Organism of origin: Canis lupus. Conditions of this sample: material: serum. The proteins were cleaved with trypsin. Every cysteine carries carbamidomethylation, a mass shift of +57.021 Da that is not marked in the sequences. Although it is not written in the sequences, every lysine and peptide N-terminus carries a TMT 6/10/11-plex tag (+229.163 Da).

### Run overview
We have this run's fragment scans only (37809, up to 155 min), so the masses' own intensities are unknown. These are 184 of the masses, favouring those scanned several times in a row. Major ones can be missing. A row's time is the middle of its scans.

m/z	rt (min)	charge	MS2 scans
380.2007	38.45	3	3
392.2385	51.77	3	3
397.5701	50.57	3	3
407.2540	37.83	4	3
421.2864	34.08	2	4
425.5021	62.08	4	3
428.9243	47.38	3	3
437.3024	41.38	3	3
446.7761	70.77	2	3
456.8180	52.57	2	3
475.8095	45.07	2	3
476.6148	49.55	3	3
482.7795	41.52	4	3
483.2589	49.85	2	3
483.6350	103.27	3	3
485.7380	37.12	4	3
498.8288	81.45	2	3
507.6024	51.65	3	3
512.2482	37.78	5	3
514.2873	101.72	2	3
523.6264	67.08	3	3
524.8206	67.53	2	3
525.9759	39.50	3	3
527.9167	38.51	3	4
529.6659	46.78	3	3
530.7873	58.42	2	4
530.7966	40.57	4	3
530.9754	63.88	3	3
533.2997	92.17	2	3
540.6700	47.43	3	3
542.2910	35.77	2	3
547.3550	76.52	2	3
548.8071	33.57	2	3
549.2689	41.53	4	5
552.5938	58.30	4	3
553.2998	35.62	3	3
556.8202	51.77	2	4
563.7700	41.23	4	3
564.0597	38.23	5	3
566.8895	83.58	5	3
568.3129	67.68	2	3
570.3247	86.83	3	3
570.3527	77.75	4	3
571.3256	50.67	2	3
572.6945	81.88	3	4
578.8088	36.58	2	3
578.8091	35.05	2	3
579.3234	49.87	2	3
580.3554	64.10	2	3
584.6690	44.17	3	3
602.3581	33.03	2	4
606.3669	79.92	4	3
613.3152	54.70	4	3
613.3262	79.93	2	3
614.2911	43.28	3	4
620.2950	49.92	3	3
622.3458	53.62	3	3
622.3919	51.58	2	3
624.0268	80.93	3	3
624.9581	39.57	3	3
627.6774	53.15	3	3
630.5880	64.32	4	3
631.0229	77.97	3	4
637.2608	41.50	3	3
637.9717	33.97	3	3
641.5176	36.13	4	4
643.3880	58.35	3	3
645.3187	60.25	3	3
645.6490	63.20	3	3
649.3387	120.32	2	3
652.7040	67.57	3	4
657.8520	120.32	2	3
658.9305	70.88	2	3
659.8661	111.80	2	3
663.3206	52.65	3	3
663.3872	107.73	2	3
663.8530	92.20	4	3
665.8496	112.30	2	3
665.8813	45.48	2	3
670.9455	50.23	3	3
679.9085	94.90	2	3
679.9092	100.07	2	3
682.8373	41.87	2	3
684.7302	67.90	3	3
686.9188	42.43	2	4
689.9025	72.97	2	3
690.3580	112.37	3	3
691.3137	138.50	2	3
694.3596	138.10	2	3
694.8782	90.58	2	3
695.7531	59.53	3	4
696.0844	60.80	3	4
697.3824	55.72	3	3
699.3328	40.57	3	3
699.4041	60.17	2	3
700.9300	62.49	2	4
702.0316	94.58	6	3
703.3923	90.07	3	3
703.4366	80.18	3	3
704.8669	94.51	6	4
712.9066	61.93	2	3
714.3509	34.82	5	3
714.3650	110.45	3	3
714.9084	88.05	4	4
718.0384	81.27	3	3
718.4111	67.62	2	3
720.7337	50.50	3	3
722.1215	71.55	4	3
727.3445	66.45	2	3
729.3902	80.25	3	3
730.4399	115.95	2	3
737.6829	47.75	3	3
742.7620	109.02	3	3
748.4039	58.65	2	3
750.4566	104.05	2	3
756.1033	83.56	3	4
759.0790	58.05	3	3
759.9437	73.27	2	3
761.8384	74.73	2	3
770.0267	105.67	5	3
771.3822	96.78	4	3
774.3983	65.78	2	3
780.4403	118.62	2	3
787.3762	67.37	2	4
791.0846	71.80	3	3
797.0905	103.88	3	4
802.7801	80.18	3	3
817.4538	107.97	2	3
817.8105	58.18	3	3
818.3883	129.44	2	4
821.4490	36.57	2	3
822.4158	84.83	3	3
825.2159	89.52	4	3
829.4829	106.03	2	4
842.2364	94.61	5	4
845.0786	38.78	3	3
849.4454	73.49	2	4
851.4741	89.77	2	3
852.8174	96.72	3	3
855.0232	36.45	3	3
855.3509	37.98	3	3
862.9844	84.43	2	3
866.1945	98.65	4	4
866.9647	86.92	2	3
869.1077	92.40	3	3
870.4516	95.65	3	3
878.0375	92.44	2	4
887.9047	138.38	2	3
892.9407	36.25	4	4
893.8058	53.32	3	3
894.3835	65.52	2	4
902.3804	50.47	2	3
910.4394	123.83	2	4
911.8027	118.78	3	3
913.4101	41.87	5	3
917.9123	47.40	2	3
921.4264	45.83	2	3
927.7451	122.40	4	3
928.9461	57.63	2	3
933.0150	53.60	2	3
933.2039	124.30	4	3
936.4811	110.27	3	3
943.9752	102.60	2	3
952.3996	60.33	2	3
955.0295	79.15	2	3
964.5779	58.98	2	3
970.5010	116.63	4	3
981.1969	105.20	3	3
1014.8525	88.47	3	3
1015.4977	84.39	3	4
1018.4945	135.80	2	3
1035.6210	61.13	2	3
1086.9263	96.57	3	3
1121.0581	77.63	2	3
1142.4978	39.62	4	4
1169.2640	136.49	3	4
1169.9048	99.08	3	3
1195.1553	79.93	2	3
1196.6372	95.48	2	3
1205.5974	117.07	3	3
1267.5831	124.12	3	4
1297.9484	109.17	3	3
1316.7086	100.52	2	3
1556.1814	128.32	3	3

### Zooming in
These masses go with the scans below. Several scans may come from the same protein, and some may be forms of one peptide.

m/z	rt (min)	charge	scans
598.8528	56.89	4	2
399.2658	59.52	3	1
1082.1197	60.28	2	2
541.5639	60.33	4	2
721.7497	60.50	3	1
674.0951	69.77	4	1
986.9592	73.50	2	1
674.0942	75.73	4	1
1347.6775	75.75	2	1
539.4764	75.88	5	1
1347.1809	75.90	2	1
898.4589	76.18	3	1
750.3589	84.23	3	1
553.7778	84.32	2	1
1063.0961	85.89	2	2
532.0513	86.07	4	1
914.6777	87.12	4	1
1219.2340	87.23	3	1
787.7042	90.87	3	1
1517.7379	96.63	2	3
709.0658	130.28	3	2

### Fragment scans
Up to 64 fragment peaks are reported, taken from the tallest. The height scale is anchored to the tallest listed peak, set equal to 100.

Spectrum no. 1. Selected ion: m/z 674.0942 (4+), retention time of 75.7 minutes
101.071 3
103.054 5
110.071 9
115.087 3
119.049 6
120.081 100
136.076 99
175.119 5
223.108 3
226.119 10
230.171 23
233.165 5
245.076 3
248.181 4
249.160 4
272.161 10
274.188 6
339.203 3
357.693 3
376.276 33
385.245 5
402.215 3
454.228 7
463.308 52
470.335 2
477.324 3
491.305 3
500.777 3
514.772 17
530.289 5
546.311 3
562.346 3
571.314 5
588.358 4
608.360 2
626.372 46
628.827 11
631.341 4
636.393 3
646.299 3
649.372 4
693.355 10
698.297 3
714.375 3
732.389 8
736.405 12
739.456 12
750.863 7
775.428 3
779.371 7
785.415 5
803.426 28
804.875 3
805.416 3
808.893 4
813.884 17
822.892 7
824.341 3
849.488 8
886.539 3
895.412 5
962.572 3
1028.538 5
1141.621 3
Best candidate: YHTTAPQLDEDGSYFLYSK
Posterior probability: 99%
Could also be: none
Source protein: Ig-like domain-containing protein (A0A8I3RZV0)
Marked peaks: {"101.07": "imm(Q)", "110.07": "imm(H)", "120.08": "imm(F)", "136.08": "imm(Y)", "226.12": "PQ internal", "230.17": "cleaved tag", "245.08": "DE internal", "339.20": "PQL internal", "357.69": "b4-H2O^2+", "376.28": "y1", "402.22": "b5^2+", "454.23": "PQLD internal", "463.31": "y2", "514.77": "b7^2+", "530.29": "b2", "571.31": "b8^2+", "608.36": "y3-H2O", "626.37": "y3", "628.83": "b9^2+", "631.34": "b3", "693.36": "b10^2+", "698.30": "PQLDED internal", "714.38": "b4-H2O", "732.39": "b4", "739.46": "y4", "750.86": "b11^2+", "775.43": "a5", "779.37": "b12^2+", "785.42": "b5-H2O", "803.43": "b5", "813.88": "b13-H2O^2+", "822.89": "b13^2+", "895.41": "b14-H2O^2+", "1028.54": "b7", "1141.62": "b8"}

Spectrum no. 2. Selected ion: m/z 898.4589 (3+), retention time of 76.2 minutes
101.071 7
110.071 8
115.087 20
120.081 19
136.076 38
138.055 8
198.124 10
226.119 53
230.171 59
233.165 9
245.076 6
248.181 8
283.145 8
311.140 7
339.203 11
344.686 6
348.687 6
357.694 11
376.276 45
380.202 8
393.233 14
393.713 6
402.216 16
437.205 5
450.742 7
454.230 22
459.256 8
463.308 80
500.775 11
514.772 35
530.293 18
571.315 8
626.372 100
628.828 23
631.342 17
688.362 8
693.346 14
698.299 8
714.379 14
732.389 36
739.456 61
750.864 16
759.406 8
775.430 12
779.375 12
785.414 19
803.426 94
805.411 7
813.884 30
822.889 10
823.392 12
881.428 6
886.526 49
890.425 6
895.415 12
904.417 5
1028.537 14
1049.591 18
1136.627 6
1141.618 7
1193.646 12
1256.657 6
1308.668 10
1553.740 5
Same neutral mass as scan 1, at another charge and at about the same time. The peaks in common include that scan's b10^2+, b11^2+, b12^2+, b13^2+, y1, y2, y3 and y4.
Best candidate: YHTTAPQLDEDGSYFLYSK
Posterior probability: 99%
Could also be: none
Source protein: Ig-like domain-containing protein (A0A8I3RZV0)
Marked peaks: {"101.07": "imm(Q)", "110.07": "imm(H)", "120.08": "imm(F)", "136.08": "imm(Y)", "198.12": "PQ-CO internal", "226.12": "PQ internal", "230.17": "cleaved tag", "245.08": "DE internal", "283.15": "YF-CO internal", "311.14": "YF internal", "339.20": "PQL internal", "357.69": "b4-H2O^2+", "376.28": "y1", "393.23": "b1", "402.22": "b5^2+", "450.74": "b6^2+", "454.23": "PQLD internal", "463.31": "y2", "514.77": "b7^2+", "530.29": "b2", "571.32": "b8^2+", "626.37": "y3", "628.83": "b9^2+", "631.34": "b3", "693.35": "b10^2+", "698.30": "PQLDED internal", "714.38": "b4-H2O", "732.39": "b4", "739.46": "y4", "750.86": "b11^2+", "775.43": "a5", "779.38": "b12^2+", "785.41": "b5-H2O", "803.43": "b5", "813.88": "b13-H2O^2+", "822.89": "b13^2+", "823.39": "b13^2+ M+1", "886.53": "y5", "895.42": "b14-H2O^2+", "904.42": "b14^2+", "1028.54": "b7", "1049.59": "y6", "1136.63": "y7", "1141.62": "b8", "1193.65": "y8", "1256.66": "b9", "1308.67": "y9"}

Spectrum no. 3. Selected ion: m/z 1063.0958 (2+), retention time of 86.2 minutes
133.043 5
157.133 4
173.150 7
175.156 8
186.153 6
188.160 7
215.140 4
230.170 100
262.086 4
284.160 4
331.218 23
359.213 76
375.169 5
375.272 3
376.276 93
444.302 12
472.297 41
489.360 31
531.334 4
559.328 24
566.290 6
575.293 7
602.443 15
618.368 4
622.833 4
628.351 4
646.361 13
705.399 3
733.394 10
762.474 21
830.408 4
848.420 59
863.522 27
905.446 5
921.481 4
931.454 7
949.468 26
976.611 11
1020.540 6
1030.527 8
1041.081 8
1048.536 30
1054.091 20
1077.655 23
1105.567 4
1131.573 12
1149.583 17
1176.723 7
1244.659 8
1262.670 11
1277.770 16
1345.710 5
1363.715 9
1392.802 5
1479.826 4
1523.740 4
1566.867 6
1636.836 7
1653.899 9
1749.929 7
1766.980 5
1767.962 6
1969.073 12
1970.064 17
Best candidate: ELSSSDTVTLTCLIK
Posterior probability: 99%
Could also be: none
Source protein: Ig-like domain-containing protein (A0A8I3RZV0)
Marked peaks: {"133.04": "imm(C(cam))", "215.14": "TL internal", "230.17": "cleaved tag", "262.09": "TC internal", "331.22": "a1", "359.21": "b1", "375.17": "LTC internal", "376.28": "y1", "444.30": "a2", "472.30": "b2", "489.36": "y2", "531.33": "a3", "559.33": "b3", "602.44": "y3", "618.37": "a4", "628.35": "b4-H2O", "646.36": "b4", "705.40": "a5", "733.39": "b5", "762.47": "y4", "830.41": "b6-H2O", "848.42": "b6", "863.52": "y5", "931.45": "b7-H2O", "949.47": "b7", "976.61": "y6", "1020.54": "a8", "1030.53": "b8-H2O", "1048.54": "b8", "1054.09": "precursor-H2O^2+", "1077.66": "y7", "1131.57": "b9-H2O", "1149.58": "b9", "1176.72": "y8", "1244.66": "b10-H2O", "1262.67": "b10", "1277.77": "y9", "1345.71": "b11-H2O", "1363.72": "b11", "1392.80": "y10", "1479.83": "y11", "1523.74": "b12", "1566.87": "y12", "1636.84": "b13", "1653.90": "y13", "1749.93": "b14", "1766.98": "y14"}

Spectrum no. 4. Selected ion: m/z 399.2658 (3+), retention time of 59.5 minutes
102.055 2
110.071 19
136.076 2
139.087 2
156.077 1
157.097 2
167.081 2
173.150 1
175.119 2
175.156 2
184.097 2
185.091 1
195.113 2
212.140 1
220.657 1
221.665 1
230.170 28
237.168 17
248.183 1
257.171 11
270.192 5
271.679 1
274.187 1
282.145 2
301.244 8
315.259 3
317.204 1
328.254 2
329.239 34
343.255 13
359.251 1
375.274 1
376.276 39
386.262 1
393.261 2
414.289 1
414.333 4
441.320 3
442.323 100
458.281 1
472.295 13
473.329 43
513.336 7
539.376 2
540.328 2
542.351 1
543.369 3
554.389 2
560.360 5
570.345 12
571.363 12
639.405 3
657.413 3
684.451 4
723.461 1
Best candidate: VLPPSPK
Posterior probability: 99%
Could also be: none
Source protein: Ig-like domain-containing protein (A0A8I3RZV0)
Marked peaks: {"157.10": "PS-CO internal", "167.08": "PS-H2O internal", "185.09": "PS internal", "195.11": "PP internal", "230.17": "cleaved tag", "237.17": "y2^2+", "271.68": "y3-H2O^2+", "282.15": "PPS internal", "301.24": "a1", "329.24": "b1", "359.25": "y1-NH3", "376.28": "y1", "393.26": "precursor-H2O^3+", "442.32": "b2", "473.33": "y2", "539.38": "b3", "542.35": "y3-H2O", "560.36": "y3", "639.41": "y4-H2O", "657.41": "y4", "723.46": "b5"}

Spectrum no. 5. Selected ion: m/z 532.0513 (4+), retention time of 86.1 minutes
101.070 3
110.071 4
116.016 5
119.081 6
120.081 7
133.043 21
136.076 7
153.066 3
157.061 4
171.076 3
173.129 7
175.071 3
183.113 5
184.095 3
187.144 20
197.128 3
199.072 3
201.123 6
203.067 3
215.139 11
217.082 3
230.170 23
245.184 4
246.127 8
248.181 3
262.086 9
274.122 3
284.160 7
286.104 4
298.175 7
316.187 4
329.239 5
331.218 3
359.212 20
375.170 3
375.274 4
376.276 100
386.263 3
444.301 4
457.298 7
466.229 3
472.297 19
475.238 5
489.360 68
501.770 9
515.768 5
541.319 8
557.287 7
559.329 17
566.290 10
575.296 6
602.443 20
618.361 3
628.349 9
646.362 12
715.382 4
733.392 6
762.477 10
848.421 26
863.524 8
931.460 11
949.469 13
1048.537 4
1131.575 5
Same neutral mass as scan 3, at another charge and at about the same time. Recurring here: scan 3's b6, b7, b8, y1, y2, y3, y4 and y5.
Best candidate: ELSSSDTVTLTCLIK
Posterior probability: 99%
Could also be: none
Source protein: Ig-like domain-containing protein (A0A8I3RZV0)
Marked peaks: {"133.04": "imm(C(cam))", "157.06": "SS-H2O internal", "173.13": "LS-CO internal", "175.07": "SS internal", "183.11": "LS-H2O internal", "187.14": "TL-CO internal", "197.13": "TL-H2O internal", "199.07": "DT-H2O internal", "201.12": "LS internal", "203.07": "SD internal", "215.14": "TL internal", "217.08": "DT internal", "230.17": "cleaved tag", "245.18": "y2^2+", "246.13": "CL-CO internal", "262.09": "TC internal", "274.12": "CL internal", "298.18": "TLT-H2O internal", "316.19": "TLT internal", "331.22": "a1", "359.21": "b1", "375.17": "LTC internal", "376.28": "y1", "444.30": "a2", "472.30": "b2", "489.36": "y2", "541.32": "b3-H2O", "559.33": "b3", "602.44": "y3", "628.35": "b4-H2O", "646.36": "b4", "715.38": "b5-H2O", "733.39": "b5", "762.48": "y4", "848.42": "b6", "863.52": "y5", "931.46": "b7-H2O", "949.47": "b7", "1048.54": "b8", "1131.58": "b9-H2O"}

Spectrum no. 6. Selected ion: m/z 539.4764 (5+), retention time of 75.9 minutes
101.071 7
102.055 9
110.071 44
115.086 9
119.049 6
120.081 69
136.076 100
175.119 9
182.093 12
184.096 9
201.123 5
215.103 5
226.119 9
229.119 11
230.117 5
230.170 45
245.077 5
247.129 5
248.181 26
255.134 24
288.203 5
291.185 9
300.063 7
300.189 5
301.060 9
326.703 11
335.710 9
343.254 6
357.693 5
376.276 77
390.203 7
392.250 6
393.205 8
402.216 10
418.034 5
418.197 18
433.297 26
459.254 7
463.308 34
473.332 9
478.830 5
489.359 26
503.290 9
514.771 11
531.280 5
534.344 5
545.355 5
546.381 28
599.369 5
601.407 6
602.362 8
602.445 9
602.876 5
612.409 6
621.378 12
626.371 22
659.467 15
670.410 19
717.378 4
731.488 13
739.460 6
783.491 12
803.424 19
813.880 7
Same neutral mass as scan 1, in a different charge state and at about the same time. The peaks in common include scan 1's b5, b5^2+, b7^2+, y1, y2, y3 and y4.
Best candidate: YHTTAPQLDEDGSYFLYSK
Posterior probability: 90%
Could also be: none
Source protein: Ig-like domain-containing protein (A0A8I3RZV0)
Marked peaks: {"101.07": "imm(Q)", "102.06": "imm(E)", "110.07": "imm(H)", "120.08": "imm(F)", "136.08": "imm(Y)", "201.12": "LD-CO internal", "226.12": "PQ internal", "229.12": "LD internal", "230.17": "cleaved tag", "245.08": "DE internal", "357.69": "b4-H2O^2+", "376.28": "y1", "402.22": "b5^2+", "463.31": "y2", "514.77": "b7^2+", "626.37": "y3", "739.46": "y4", "803.42": "b5", "813.88": "b13-H2O^2+"}

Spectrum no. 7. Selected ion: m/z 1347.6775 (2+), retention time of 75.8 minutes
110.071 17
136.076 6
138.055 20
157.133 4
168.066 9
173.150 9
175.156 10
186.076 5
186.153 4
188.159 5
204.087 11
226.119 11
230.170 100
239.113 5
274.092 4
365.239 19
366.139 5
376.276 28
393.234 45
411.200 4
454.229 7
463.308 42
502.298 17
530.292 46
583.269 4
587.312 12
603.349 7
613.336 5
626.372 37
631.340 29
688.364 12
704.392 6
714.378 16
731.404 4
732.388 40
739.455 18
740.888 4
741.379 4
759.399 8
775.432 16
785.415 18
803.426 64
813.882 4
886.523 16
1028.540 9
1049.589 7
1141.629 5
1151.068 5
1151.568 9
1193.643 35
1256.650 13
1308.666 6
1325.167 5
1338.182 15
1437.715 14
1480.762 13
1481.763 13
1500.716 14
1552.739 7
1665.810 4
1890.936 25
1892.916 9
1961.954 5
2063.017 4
Best candidate: YHTTAPQLDEDGSYFLYSK picked at isotope +1
Posterior probability: 99%
Could also be: none
Source protein: Ig-like domain-containing protein (A0A8I3RZV0)
Marked peaks: {"110.07": "imm(H)", "136.08": "imm(Y)", "226.12": "PQ internal", "230.17": "cleaved tag", "239.11": "HT internal", "365.24": "a1", "376.28": "y1", "393.23": "b1", "411.20": "HTTA internal", "454.23": "PQLD internal", "463.31": "y2", "502.30": "a2", "530.29": "b2", "583.27": "PQLDE internal", "603.35": "a3", "613.34": "b3-H2O", "626.37": "y3", "631.34": "b3", "704.39": "a4", "714.38": "b4-H2O", "732.39": "b4", "739.46": "y4", "775.43": "a5", "785.42": "b5-H2O", "803.43": "b5", "813.88": "b13-H2O^2+", "886.52": "y5", "1028.54": "b7", "1049.59": "y6", "1141.63": "b8", "1151.07": "y18^2+", "1151.57": "y18^2+ M+1", "1193.64": "y8", "1256.65": "b9", "1308.67": "y9", "1338.18": "precursor-H2O^2+", "1437.72": "y10", "1500.72": "b11", "1552.74": "y11", "1665.81": "y12", "1890.94": "y14", "1961.95": "y15", "2063.02": "y16"}

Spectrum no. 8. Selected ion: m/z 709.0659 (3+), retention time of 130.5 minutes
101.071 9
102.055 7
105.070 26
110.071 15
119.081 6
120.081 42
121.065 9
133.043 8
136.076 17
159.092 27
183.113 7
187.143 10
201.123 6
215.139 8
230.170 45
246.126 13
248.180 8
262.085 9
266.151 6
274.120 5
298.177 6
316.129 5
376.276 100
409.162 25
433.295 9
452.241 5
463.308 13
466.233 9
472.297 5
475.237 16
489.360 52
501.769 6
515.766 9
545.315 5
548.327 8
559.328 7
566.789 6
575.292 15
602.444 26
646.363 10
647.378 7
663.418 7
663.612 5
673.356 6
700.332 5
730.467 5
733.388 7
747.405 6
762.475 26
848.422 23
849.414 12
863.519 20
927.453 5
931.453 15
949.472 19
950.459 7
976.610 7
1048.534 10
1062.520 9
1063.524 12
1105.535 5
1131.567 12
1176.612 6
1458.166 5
The same neutral mass as scan 5, at another charge, but 44 min later. The peaks in common include scan 5's b6, b7, b8, y1, y2, y3, y4 and y5.
Best candidate: ELSSSDTVTLTCLIK
Posterior probability: 99%
Could also be: none
Source protein: Ig-like domain-containing protein (A0A8I3RZV0)
Marked peaks: {"102.06": "imm(E)", "133.04": "imm(C(cam))", "230.17": "cleaved tag", "376.28": "y1", "472.30": "b2", "489.36": "y2", "559.33": "b3", "602.44": "y3", "646.36": "b4", "733.39": "b5", "762.48": "y4", "848.42": "b6", "863.52": "y5", "931.45": "b7-H2O", "949.47": "b7", "976.61": "y6", "1048.53": "b8", "1131.57": "b9-H2O"}

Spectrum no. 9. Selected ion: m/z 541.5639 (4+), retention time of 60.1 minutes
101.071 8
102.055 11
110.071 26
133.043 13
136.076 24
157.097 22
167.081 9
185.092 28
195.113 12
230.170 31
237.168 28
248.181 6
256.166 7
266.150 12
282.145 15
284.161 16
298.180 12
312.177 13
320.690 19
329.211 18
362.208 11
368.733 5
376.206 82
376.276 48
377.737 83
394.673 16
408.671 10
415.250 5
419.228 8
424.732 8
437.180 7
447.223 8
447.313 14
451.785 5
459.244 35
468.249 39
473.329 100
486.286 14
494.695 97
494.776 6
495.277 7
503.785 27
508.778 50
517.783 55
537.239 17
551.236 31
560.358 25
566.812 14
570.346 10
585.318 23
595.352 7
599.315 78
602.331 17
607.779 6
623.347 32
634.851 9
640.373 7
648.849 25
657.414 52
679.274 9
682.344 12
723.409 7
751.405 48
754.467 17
Against scan 4, this peptide measures about 967.45 Da heavier. The peaks in common include scan 4's y1, y2, y2^2+, y3 and y4.
Best candidate: GQAHQPSVYVLPPSPK
Posterior probability: 99%
Could also be: none
Source protein: Ig-like domain-containing protein (A0A8I3RZV0)
Marked peaks: {"101.07": "imm(Q)", "110.07": "imm(H)", "136.08": "imm(Y)", "157.10": "PS-CO internal", "167.08": "PS-H2O internal", "185.09": "PS internal", "195.11": "PP internal", "230.17": "cleaved tag", "237.17": "y2^2+", "266.15": "PSV-H2O internal", "282.15": "PPS internal", "284.16": "PSV internal", "312.18": "b4^2+", "329.21": "y4^2+", "362.21": "VYV internal", "368.73": "y5-H2O^2+", "376.21": "b5^2+", "376.28": "y1", "377.74": "y5^2+", "415.25": "b2", "424.73": "b6^2+", "447.22": "PSVY internal", "459.24": "b7-H2O^2+", "468.25": "b7^2+", "473.33": "y2", "486.29": "b3", "508.78": "b8-H2O^2+", "517.78": "b8^2+", "560.36": "y3", "595.35": "a4", "599.32": "b9^2+", "623.35": "b4", "648.85": "b10^2+", "657.41": "y4", "723.41": "a5", "751.41": "b5", "754.47": "y5"}

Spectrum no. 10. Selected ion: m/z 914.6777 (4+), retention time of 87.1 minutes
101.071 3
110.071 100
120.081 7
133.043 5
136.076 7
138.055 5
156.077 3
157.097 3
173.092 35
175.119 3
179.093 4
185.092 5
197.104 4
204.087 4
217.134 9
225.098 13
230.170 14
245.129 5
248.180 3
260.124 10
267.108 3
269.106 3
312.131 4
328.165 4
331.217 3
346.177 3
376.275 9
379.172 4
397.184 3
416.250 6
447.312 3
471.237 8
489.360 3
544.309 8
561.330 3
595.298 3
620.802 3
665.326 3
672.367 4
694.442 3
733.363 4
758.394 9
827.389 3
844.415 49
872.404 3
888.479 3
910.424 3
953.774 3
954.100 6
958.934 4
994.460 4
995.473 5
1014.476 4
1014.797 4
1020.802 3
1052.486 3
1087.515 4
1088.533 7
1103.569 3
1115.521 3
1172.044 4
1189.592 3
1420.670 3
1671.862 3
Best candidate: WQQGDPFTCAVMHEALQNHYTDLSLSHSPG
Posterior probability: 99%
Could also be: none
Source protein: Ig-like domain-containing protein (A0A8I3RZV0)
Marked peaks: {"101.07": "imm(Q)", "110.07": "imm(H)", "120.08": "imm(F)", "133.04": "imm(C(cam))", "136.08": "imm(Y)", "157.10": "SP-CO internal", "173.09": "y2", "185.09": "SP internal", "197.10": "SH-CO internal", "217.13": "PF-CO internal", "225.10": "SH internal", "230.17": "cleaved tag", "245.13": "PF internal", "260.12": "y3", "267.11": "HE internal", "269.11": "MH internal", "312.13": "SHS internal", "328.17": "PFT-H2O internal", "346.18": "PFT internal", "379.17": "y4-H2O", "397.18": "y4", "416.25": "b1", "544.31": "b2", "672.37": "b3", "827.39": "b19^3+", "844.42": "b5", "910.42": "precursor-NH3^4+", "953.77": "b22^3+", "954.10": "b22^3+ M+1", "958.93": "b14^2+", "994.46": "b15^2+", "995.47": "y10-H2O", "1088.53": "b7", "1172.04": "b18^2+", "1189.59": "b8"}

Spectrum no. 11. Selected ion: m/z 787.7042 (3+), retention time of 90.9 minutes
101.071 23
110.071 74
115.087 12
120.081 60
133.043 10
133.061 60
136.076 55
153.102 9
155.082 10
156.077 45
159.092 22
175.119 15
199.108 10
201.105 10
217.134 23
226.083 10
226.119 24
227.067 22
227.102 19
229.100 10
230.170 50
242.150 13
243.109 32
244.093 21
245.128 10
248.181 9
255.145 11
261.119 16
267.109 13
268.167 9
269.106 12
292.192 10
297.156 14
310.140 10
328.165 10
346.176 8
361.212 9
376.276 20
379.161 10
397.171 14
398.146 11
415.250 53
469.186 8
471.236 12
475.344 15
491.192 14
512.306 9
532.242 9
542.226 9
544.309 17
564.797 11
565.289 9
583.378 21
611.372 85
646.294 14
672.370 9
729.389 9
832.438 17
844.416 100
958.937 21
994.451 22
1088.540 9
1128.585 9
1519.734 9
Relative to scan 10, this peptide measures about 1294.59 Da lighter. The peaks in common include that scan's b2, b3, b5, b7, b14^2+ and b15^2+.
Best candidate: WQQGDPFTCAVMHEALQN
Posterior probability: 99%
Could also be: none
Source protein: Ig-like domain-containing protein (A0A8I3RZV0)
Marked peaks: {"101.07": "imm(Q)", "110.07": "imm(H)", "120.08": "imm(F)", "133.04": "imm(C(cam))", "133.06": "y1", "159.09": "imm(W)", "230.17": "cleaved tag", "243.11": "y2-H2O", "244.09": "y2-NH3", "261.12": "y2", "328.17": "PFT-H2O internal", "346.18": "PFT internal", "469.19": "MHEA internal", "544.31": "b2", "672.37": "b3", "729.39": "b4", "844.42": "b5", "958.94": "b14^2+", "994.45": "b15^2+", "1088.54": "b7", "1519.73": "b11"}

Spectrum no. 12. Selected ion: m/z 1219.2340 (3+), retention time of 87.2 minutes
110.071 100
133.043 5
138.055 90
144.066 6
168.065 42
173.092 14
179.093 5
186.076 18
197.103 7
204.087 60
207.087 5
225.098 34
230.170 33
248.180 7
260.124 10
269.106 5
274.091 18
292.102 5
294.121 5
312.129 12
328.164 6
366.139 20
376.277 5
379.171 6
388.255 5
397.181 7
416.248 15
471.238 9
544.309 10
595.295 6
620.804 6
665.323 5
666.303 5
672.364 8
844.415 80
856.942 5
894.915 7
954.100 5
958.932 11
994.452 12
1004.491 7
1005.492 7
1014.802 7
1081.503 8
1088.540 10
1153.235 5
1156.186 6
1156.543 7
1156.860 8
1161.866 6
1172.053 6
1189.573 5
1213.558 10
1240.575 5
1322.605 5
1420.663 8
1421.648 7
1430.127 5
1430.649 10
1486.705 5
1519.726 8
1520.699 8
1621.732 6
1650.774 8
Same neutral mass as scan 10, at another charge and at about the same time. Recurring here: scan 10's b7, b8, b14^2+, b15^2+, b18^2+, y2, y3 and y4.
Best candidate: WQQGDPFTCAVMHEALQNHYTDLSLSHSPG
Posterior probability: 99%
Could also be: none
Source protein: Ig-like domain-containing protein (A0A8I3RZV0)
Marked peaks: {"110.07": "imm(H)", "133.04": "imm(C(cam))", "173.09": "y2", "197.10": "SH-CO internal", "207.09": "SH-H2O internal", "225.10": "SH internal", "230.17": "cleaved tag", "260.12": "y3", "269.11": "MH internal", "294.12": "SHS-H2O internal", "312.13": "SHS internal", "379.17": "y4-H2O", "388.26": "a1", "397.18": "y4", "416.25": "b1", "544.31": "b2", "672.36": "b3", "844.42": "b5", "958.93": "b14^2+", "994.45": "b15^2+", "1088.54": "b7", "1172.05": "b18^2+", "1189.57": "b8", "1213.56": "precursor-NH3^3+", "1240.58": "b19^2+", "1420.66": "b10", "1421.65": "b22-NH3^2+", "1430.13": "b22^2+", "1486.71": "b23^2+", "1519.73": "b11", "1621.73": "b26-NH3^2+", "1650.77": "b12"}

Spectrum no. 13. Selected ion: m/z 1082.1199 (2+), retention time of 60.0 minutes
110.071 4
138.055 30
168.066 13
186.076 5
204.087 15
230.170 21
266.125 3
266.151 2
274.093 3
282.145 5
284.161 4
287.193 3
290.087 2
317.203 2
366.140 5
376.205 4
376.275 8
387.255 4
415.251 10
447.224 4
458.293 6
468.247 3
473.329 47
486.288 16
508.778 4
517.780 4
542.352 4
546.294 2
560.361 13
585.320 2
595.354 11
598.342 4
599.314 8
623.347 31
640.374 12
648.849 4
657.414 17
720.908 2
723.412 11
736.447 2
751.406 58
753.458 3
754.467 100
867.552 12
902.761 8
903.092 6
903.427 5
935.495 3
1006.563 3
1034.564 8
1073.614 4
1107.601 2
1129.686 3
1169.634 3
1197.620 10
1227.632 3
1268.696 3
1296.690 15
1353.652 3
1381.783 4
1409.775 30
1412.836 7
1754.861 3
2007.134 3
The same neutral mass as scan 9, at another charge and at about the same time. Shared peaks include scan 9's b8^2+, b9^2+, b10^2+, y1, y2, y3, y4 and y5.
Best candidate: GQAHQPSVYVLPPSPK
Posterior probability: 99%
Could also be: none
Source protein: Ig-like domain-containing protein (A0A8I3RZV0)
Marked peaks: {"110.07": "imm(H)", "230.17": "cleaved tag", "266.13": "HQ internal", "266.15": "PSV-H2O internal", "282.15": "PPS internal", "284.16": "PSV internal", "287.19": "b1", "376.28": "y1", "387.26": "a2", "415.25": "b2", "447.22": "PSVY internal", "458.29": "a3", "473.33": "y2", "486.29": "b3", "508.78": "b8-H2O^2+", "517.78": "b8^2+", "542.35": "y3-H2O", "546.29": "PSVYV internal", "560.36": "y3", "595.35": "a4", "599.31": "b9^2+", "623.35": "b4", "648.85": "b10^2+", "657.41": "y4", "723.41": "a5", "751.41": "b5", "754.47": "y5", "867.55": "y6", "935.50": "b7", "1006.56": "a8", "1034.56": "b8", "1073.61": "precursor-NH3^2+", "1129.69": "y8", "1169.63": "a9", "1197.62": "b9", "1268.70": "a10", "1296.69": "b10", "1381.78": "a11", "1409.78": "b11", "1412.84": "y11"}

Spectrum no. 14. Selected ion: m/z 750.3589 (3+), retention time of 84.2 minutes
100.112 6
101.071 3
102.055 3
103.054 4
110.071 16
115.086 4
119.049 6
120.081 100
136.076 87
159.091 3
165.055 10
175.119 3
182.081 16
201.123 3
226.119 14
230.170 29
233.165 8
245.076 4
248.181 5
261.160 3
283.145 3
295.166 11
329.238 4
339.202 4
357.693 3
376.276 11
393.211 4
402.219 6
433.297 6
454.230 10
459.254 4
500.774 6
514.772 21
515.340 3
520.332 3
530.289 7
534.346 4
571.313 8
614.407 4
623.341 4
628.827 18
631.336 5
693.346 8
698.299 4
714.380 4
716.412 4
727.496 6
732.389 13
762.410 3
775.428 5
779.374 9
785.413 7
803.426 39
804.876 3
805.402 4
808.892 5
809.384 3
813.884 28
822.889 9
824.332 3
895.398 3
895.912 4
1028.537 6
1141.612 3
Compared with scan 6, this peptide measures about 444.29 Da lighter. Shared peaks include that scan's b5, b5^2+ and b7^2+. Moved by the same mass: that scan's y3 to 182.08 (y1 here), y4 to 295.17 (y2 here).
Best candidate: YHTTAPQLDEDGSYFLY
Posterior probability: 99%
Could also be: none
Source protein: Ig-like domain-containing protein (A0A8I3RZV0)
Marked peaks: {"101.07": "imm(Q)", "102.06": "imm(E)", "110.07": "imm(H)", "120.08": "imm(F)", "136.08": "imm(Y)", "182.08": "y1", "226.12": "PQ internal", "230.17": "cleaved tag", "233.17": "FL-CO internal", "245.08": "DE internal", "261.16": "FL internal", "295.17": "y2", "339.20": "PQL internal", "357.69": "b4-H2O^2+", "393.21": "b5-H2O^2+", "402.22": "b5^2+", "454.23": "PQLD internal", "514.77": "b7^2+", "530.29": "b2", "571.31": "b8^2+", "628.83": "b9^2+", "631.34": "b3", "693.35": "b10^2+", "698.30": "PQLDED internal", "714.38": "b4-H2O", "732.39": "b4", "775.43": "a5", "779.37": "b12^2+", "785.41": "b5-H2O", "803.43": "b5", "813.88": "b13-H2O^2+", "822.89": "b13^2+", "895.91": "b14-NH3^2+", "1028.54": "b7", "1141.61": "b8"}

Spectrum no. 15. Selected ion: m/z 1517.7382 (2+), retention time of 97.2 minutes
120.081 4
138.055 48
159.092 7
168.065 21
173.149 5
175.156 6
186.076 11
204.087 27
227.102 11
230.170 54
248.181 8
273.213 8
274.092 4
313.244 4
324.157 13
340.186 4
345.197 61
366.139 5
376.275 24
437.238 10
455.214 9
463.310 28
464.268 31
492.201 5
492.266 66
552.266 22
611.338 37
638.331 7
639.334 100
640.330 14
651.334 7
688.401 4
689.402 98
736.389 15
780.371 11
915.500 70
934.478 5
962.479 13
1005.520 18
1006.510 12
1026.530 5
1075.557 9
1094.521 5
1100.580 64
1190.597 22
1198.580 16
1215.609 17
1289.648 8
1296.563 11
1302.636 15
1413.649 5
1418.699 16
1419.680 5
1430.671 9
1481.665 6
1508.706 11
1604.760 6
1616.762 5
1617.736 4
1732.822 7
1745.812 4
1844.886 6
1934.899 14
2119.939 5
Best candidate: DFFPPEIDVEWQSN[Deamidated]GQPEPESK
Posterior probability: 99%
Could also be: none
Source protein: Ig-like domain-containing protein (A0A8I3RZV0)
Marked peaks: {"120.08": "imm(F)", "159.09": "imm(W)", "227.10": "PE internal", "230.17": "cleaved tag", "324.16": "PPE internal", "340.19": "PEI internal", "345.20": "b1", "376.28": "y1", "437.24": "PPEI internal", "455.21": "PEID internal", "463.31": "y2", "464.27": "a2", "492.27": "b2", "552.27": "PPEID internal", "611.34": "a3", "639.33": "b3", "651.33": "PPEIDV internal", "689.40": "y4", "736.39": "b4", "915.50": "y6", "962.48": "b6", "1026.53": "y7-NH3", "1075.56": "b7", "1100.58": "y8", "1190.60": "b8", "1198.58": "y19^2+", "1215.61": "y9", "1289.65": "b9", "1302.64": "y10", "1413.65": "y11-NH3", "1418.70": "b10", "1430.67": "y11", "1604.76": "b11", "1616.76": "y12", "1732.82": "b12", "1745.81": "y13", "1844.89": "y14", "1934.90": "b14"}

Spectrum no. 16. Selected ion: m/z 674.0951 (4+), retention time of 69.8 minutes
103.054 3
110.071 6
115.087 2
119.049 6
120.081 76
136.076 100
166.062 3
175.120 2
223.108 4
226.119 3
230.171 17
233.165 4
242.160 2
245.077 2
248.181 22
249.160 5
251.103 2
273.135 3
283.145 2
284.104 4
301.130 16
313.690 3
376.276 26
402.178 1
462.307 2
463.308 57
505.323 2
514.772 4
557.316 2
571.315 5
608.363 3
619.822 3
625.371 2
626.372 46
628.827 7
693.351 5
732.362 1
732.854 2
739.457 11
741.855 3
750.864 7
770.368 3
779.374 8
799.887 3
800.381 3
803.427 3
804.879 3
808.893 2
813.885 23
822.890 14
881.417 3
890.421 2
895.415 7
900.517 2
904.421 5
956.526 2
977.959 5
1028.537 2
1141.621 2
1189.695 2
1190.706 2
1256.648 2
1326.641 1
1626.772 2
Same neutral mass as scan 2, at another charge, but 6 min earlier. The peaks in common include that scan's b11^2+, b12^2+, b13^2+, b14^2+, y1, y2, y3 and y4.
Best candidate: YHTTAPQLDEDGSYFLYSK
Posterior probability: 99%
Could also be: none
Source protein: Ig-like domain-containing protein (A0A8I3RZV0)
Marked peaks: {"110.07": "imm(H)", "120.08": "imm(F)", "136.08": "imm(Y)", "223.11": "SY-CO internal", "226.12": "PQ internal", "230.17": "cleaved tag", "245.08": "DE internal", "251.10": "SY internal", "313.69": "y3^2+", "376.28": "y1", "463.31": "y2", "514.77": "b7^2+", "571.32": "b8^2+", "608.36": "y3-H2O", "619.82": "b9-H2O^2+", "626.37": "y3", "628.83": "b9^2+", "693.35": "b10^2+", "739.46": "y4", "741.86": "b11-H2O^2+", "750.86": "b11^2+", "770.37": "b12-H2O^2+", "779.37": "b12^2+", "803.43": "b5", "813.89": "b13-H2O^2+", "822.89": "b13^2+", "895.42": "b14-H2O^2+", "904.42": "b14^2+", "977.96": "b15^2+", "1028.54": "b7", "1141.62": "b8", "1256.65": "b9", "1626.77": "b13-H2O"}

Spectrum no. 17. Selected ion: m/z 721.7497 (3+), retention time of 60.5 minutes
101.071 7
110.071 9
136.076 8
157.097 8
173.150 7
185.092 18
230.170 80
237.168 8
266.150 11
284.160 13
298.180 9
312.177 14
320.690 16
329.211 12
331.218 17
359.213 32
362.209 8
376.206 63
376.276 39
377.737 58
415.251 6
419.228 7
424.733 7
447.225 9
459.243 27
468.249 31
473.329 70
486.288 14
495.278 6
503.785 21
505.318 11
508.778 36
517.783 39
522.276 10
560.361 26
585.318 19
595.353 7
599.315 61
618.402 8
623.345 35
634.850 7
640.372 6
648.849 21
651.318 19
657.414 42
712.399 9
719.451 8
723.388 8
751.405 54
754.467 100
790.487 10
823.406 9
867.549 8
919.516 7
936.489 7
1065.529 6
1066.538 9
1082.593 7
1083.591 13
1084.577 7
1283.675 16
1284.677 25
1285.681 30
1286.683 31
Same neutral mass as scan 9, at another charge and at about the same time. Recurring here: that scan's y1, y2, y2^2+, y3, y4, y4^2+, y5 and y5^2+.
Best candidate: GQAHQPSVYVLPPSPK
Posterior probability: 99%
Could also be: none
Source protein: Ig-like domain-containing protein (A0A8I3RZV0)
Marked peaks: {"101.07": "imm(Q)", "110.07": "imm(H)", "136.08": "imm(Y)", "157.10": "PS-CO internal", "185.09": "PS internal", "230.17": "cleaved tag", "237.17": "y2^2+", "266.15": "PSV-H2O internal", "284.16": "PSV internal", "312.18": "b4^2+", "329.21": "y4^2+", "362.21": "VYV internal", "376.21": "b5^2+", "376.28": "y1", "377.74": "y5^2+", "415.25": "b2", "424.73": "b6^2+", "447.23": "PSVY internal", "459.24": "b7-H2O^2+", "468.25": "b7^2+", "473.33": "y2", "486.29": "b3", "508.78": "b8-H2O^2+", "517.78": "b8^2+", "560.36": "y3", "595.35": "a4", "599.32": "b9^2+", "623.35": "b4", "648.85": "b10^2+", "657.41": "y4", "751.41": "b5", "754.47": "y5", "867.55": "y6"}
Apparently also in the isolation window: EYEATLEK (2+, m/z 720.90): y2 505.32, b2 522.28, y3 618.40, b3 651.32, y4 719.45, y5 790.49, b5 823.41, b6 936.49, b7 1065.53, y7 1082.59

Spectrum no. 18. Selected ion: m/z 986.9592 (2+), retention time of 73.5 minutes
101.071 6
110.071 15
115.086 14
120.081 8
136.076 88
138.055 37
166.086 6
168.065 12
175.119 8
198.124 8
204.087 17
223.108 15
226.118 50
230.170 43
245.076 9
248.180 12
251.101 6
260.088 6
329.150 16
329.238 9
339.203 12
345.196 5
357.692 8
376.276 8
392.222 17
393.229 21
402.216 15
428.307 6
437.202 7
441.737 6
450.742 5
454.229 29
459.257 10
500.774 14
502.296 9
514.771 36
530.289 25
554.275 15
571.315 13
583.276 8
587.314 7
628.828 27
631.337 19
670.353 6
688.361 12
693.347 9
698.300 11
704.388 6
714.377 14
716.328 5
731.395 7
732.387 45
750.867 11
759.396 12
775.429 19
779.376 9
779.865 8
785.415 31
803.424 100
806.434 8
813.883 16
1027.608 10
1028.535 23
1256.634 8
Relative to scan 14, the neutral mass is about 276.15 Da lighter. Recurring here: scan 14's b4, b5, b7, b7^2+, b8^2+, b9^2+, b10^2+ and b12^2+.
Best candidate: YHTTAPQLDEDGSYF
Posterior probability: 99%
Could also be: none
Source protein: Ig-like domain-containing protein (A0A8I3RZV0)
Marked peaks: {"101.07": "imm(Q)", "110.07": "imm(H)", "120.08": "imm(F)", "136.08": "imm(Y)", "166.09": "y1", "198.12": "PQ-CO internal", "223.11": "SY-CO internal", "226.12": "PQ internal", "230.17": "cleaved tag", "245.08": "DE internal", "251.10": "SY internal", "260.09": "DGS internal", "329.15": "y2", "339.20": "PQL internal", "393.23": "b1", "454.23": "PQLD internal", "502.30": "a2", "514.77": "b7^2+", "530.29": "b2", "571.32": "b8^2+", "583.28": "PQLDE internal", "628.83": "b9^2+", "631.34": "b3", "693.35": "b10^2+", "698.30": "PQLDED internal", "704.39": "a4", "714.38": "b4-H2O", "732.39": "b4", "750.87": "b11^2+", "775.43": "a5", "779.38": "b12^2+", "785.42": "b5-H2O", "803.42": "b5", "813.88": "b13-H2O^2+", "1028.54": "b7", "1256.63": "b9"}

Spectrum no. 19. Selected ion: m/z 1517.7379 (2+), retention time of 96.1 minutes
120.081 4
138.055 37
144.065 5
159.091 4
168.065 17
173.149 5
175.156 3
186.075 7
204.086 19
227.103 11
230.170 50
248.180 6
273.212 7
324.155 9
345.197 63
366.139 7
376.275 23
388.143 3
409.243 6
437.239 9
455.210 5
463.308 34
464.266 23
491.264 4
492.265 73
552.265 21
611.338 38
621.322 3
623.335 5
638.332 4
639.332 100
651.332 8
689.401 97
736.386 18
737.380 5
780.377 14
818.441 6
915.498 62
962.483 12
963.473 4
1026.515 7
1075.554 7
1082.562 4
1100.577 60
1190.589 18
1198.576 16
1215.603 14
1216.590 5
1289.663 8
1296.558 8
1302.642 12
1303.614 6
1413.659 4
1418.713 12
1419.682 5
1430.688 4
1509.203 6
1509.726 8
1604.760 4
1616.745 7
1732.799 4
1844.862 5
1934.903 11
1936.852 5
The same precursor as scan 15. Recurring here: that scan's y4, y6, y8, y9, y10, y11, y14 and y19^2+.
Best candidate: DFFPPEIDVEWQSN[Deamidated]GQPEPESK
Posterior probability: 99%
Could also be: none
Source protein: Ig-like domain-containing protein (A0A8I3RZV0)
Marked peaks: {"120.08": "imm(F)", "159.09": "imm(W)", "227.10": "PE internal", "230.17": "cleaved tag", "324.16": "PPE internal", "345.20": "b1", "376.28": "y1", "388.14": "QSN[Deamidated]G internal", "437.24": "PPEI internal", "455.21": "PEID internal", "463.31": "y2", "464.27": "a2", "492.27": "b2", "552.27": "PPEID internal", "611.34": "a3", "621.32": "b3-H2O", "639.33": "b3", "651.33": "PPEIDV internal", "689.40": "y4", "736.39": "b4", "818.44": "y5", "915.50": "y6", "962.48": "b6", "1026.52": "y7-NH3", "1075.55": "b7", "1082.56": "y8-H2O", "1100.58": "y8", "1190.59": "b8", "1198.58": "y19^2+", "1215.60": "y9", "1289.66": "b9", "1302.64": "y10", "1413.66": "y11-NH3", "1418.71": "b10", "1430.69": "y11", "1509.20": "precursor-NH3^2+", "1604.76": "b11", "1844.86": "y14", "1934.90": "b14"}

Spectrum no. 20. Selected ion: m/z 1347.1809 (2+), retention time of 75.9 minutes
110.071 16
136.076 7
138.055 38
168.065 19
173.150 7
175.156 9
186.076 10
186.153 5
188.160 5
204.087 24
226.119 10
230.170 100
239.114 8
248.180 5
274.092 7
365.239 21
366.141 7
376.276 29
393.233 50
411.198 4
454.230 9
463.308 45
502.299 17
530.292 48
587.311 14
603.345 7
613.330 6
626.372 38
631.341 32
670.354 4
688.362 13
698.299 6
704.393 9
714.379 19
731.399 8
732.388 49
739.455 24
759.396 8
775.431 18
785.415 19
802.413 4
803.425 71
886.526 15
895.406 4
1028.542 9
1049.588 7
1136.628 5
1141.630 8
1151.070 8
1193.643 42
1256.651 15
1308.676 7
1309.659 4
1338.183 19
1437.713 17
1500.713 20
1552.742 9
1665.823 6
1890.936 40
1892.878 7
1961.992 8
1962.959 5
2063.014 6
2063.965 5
Same neutral mass as scan 1, at another charge and at about the same time. Shared peaks include that scan's b4, b5, b7, b8, y1, y2, y3 and y4.
Best candidate: YHTTAPQLDEDGSYFLYSK
Posterior probability: 99%
Could also be: none
Source protein: Ig-like domain-containing protein (A0A8I3RZV0)
Marked peaks: {"110.07": "imm(H)", "136.08": "imm(Y)", "226.12": "PQ internal", "230.17": "cleaved tag", "239.11": "HT internal", "365.24": "a1", "376.28": "y1", "393.23": "b1", "411.20": "HTTA internal", "454.23": "PQLD internal", "463.31": "y2", "502.30": "a2", "530.29": "b2", "603.35": "a3", "613.33": "b3-H2O", "626.37": "y3", "631.34": "b3", "698.30": "PQLDED internal", "704.39": "a4", "714.38": "b4-H2O", "732.39": "b4", "739.46": "y4", "775.43": "a5", "785.42": "b5-H2O", "803.43": "b5", "886.53": "y5", "1028.54": "b7", "1049.59": "y6", "1136.63": "y7", "1141.63": "b8", "1151.07": "y18^2+", "1193.64": "y8", "1256.65": "b9", "1308.68": "y9", "1338.18": "precursor-H2O^2+", "1437.71": "y10", "1500.71": "b11", "1552.74": "y11", "1665.82": "y12", "1890.94": "y14", "2063.01": "y16"}

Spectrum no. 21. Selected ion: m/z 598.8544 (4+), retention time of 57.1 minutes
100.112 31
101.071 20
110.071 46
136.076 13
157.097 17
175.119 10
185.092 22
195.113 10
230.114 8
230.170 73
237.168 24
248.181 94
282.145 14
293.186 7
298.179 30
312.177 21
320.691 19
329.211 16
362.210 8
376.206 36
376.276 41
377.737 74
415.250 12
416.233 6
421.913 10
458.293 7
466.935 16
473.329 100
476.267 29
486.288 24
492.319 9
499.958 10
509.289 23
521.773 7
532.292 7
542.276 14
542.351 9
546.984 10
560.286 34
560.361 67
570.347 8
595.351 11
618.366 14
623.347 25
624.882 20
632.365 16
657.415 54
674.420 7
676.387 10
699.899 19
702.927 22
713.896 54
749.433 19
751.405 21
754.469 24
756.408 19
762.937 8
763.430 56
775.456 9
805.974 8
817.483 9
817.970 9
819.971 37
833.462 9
Best candidate: ARGQAHQPSVYVLPPSPK picked at isotope +2
Posterior probability: 50%
Could also be: none
Source protein: Ig-like domain-containing protein (A0A8I3RZV0), if the peptide is right
Marked peaks: {"101.07": "imm(Q)", "110.07": "imm(H)", "136.08": "imm(Y)", "230.17": "cleaved tag", "237.17": "y2^2+", "282.15": "PPS internal", "329.21": "y4^2+", "362.21": "VYV internal", "376.28": "y1", "377.74": "y5^2+", "473.33": "y2", "542.35": "y3-H2O", "560.36": "y3", "657.42": "y4", "754.47": "y5", "833.46": "b6-NH3"}

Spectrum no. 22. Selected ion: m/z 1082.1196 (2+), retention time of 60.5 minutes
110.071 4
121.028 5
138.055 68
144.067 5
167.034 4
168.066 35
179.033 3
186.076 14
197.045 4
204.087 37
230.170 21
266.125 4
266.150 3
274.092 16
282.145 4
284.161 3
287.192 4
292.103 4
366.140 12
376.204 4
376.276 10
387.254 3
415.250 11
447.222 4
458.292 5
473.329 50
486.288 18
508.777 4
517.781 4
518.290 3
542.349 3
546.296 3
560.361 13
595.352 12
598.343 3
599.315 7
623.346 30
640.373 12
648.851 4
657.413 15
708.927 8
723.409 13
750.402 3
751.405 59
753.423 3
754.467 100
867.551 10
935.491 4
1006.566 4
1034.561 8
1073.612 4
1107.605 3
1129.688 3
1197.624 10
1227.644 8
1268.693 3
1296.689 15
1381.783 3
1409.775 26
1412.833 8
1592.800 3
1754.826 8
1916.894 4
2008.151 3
The same precursor as scan 13. The peaks in common include scan 13's y1, y2, y3, y4, y5, y6, y8 and y11.
Best candidate: GQAHQPSVYVLPPSPK
Posterior probability: 99%
Could also be: none
Source protein: Ig-like domain-containing protein (A0A8I3RZV0)
Marked peaks: {"110.07": "imm(H)", "230.17": "cleaved tag", "266.13": "HQ internal", "266.15": "PSV-H2O internal", "282.15": "PPS internal", "284.16": "PSV internal", "287.19": "b1", "376.28": "y1", "387.25": "a2", "415.25": "b2", "447.22": "PSVY internal", "458.29": "a3", "473.33": "y2", "486.29": "b3", "508.78": "b8-H2O^2+", "517.78": "b8^2+", "542.35": "y3-H2O", "546.30": "PSVYV internal", "560.36": "y3", "595.35": "a4", "599.32": "b9^2+", "623.35": "b4", "648.85": "b10^2+", "657.41": "y4", "723.41": "a5", "751.41": "b5", "754.47": "y5", "867.55": "y6", "935.49": "b7", "1006.57": "a8", "1034.56": "b8", "1073.61": "precursor-NH3^2+", "1129.69": "y8", "1197.62": "b9", "1268.69": "a10", "1296.69": "b10", "1381.78": "a11", "1409.78": "b11", "1412.83": "y11"}

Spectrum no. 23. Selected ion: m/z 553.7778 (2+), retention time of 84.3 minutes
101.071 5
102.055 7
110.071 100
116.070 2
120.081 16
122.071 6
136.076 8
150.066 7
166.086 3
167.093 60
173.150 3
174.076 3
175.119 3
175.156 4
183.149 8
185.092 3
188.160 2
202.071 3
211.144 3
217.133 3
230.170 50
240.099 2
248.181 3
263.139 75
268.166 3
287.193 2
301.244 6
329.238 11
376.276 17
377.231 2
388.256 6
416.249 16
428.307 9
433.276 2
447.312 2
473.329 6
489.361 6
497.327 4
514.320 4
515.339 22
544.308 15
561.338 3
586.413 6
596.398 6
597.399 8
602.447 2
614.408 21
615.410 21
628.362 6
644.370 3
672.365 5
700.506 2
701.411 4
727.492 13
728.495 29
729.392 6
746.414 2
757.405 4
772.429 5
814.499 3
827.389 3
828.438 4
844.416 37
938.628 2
Relative to scan 11, this peptide measures about 1254.55 Da lighter. Shared peaks include that scan's b2, b3, b4 and b5.
Best candidate: WQQGDPF
Posterior probability: 98%
Could also be: none
Source protein: Ig-like domain-containing protein (A0A8I3RZV0)
Marked peaks: {"101.07": "imm(Q)", "120.08": "imm(F)", "166.09": "y1", "230.17": "cleaved tag", "263.14": "y2", "388.26": "a1", "416.25": "b1", "544.31": "b2", "644.37": "a3", "672.37": "b3", "729.39": "b4", "827.39": "b5-NH3", "844.42": "b5"}

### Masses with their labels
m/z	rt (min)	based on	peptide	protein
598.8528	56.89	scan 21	ARGQAHQPSVYVLPPSPK picked at isotope +2 (only a guess)	Ig-like domain-containing protein (A0A8I3RZV0), if the peptide is right
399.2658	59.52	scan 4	VLPPSPK	Ig-like domain-containing protein (A0A8I3RZV0)
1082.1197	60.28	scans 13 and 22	GQAHQPSVYVLPPSPK	Ig-like domain-containing protein (A0A8I3RZV0)
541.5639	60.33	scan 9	GQAHQPSVYVLPPSPK	Ig-like domain-containing protein (A0A8I3RZV0)
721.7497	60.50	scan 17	GQAHQPSVYVLPPSPK	Ig-like domain-containing protein (A0A8I3RZV0)
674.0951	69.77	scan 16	YHTTAPQLDEDGSYFLYSK	Ig-like domain-containing protein (A0A8I3RZV0)
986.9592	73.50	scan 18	YHTTAPQLDEDGSYF	Ig-like domain-containing protein (A0A8I3RZV0)
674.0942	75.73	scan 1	YHTTAPQLDEDGSYFLYSK	Ig-like domain-containing protein (A0A8I3RZV0)
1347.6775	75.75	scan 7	YHTTAPQLDEDGSYFLYSK picked at isotope +1	Ig-like domain-containing protein (A0A8I3RZV0)
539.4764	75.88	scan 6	YHTTAPQLDEDGSYFLYSK	Ig-like domain-containing protein (A0A8I3RZV0)
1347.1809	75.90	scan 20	YHTTAPQLDEDGSYFLYSK	Ig-like domain-containing protein (A0A8I3RZV0)
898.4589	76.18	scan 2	YHTTAPQLDEDGSYFLYSK	Ig-like domain-containing protein (A0A8I3RZV0)
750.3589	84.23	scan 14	YHTTAPQLDEDGSYFLY	Ig-like domain-containing protein (A0A8I3RZV0)
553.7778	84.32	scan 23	WQQGDPF	Ig-like domain-containing protein (A0A8I3RZV0)
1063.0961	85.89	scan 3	ELSSSDTVTLTCLIK	Ig-like domain-containing protein (A0A8I3RZV0)
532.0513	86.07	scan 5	ELSSSDTVTLTCLIK	Ig-like domain-containing protein (A0A8I3RZV0)
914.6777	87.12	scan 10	WQQGDPFTCAVMHEALQNHYTDLSLSHSPG	Ig-like domain-containing protein (A0A8I3RZV0)
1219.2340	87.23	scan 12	WQQGDPFTCAVMHEALQNHYTDLSLSHSPG	Ig-like domain-containing protein (A0A8I3RZV0)
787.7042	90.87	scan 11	WQQGDPFTCAVMHEALQN	Ig-like domain-containing protein (A0A8I3RZV0)
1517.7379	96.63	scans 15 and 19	DFFPPEIDVEWQSN[Deamidated]GQPEPESK	Ig-like domain-containing protein (A0A8I3RZV0)
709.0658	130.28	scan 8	ELSSSDTVTLTCLIK	Ig-like domain-containing protein (A0A8I3RZV0)

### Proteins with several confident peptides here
- Scans 1, 2, 3, 4, 5, 6, 7, 8, 9, 10, 11, 12, 13, 14, 15, 16, 17, 18, 19, 20, 22 and 23: 10 peptides of Ig-like domain-containing protein (A0A8I3RZV0). These scans cover residues 355-426 and 434-463 of its 464 residues. Scan 21 may belong here too.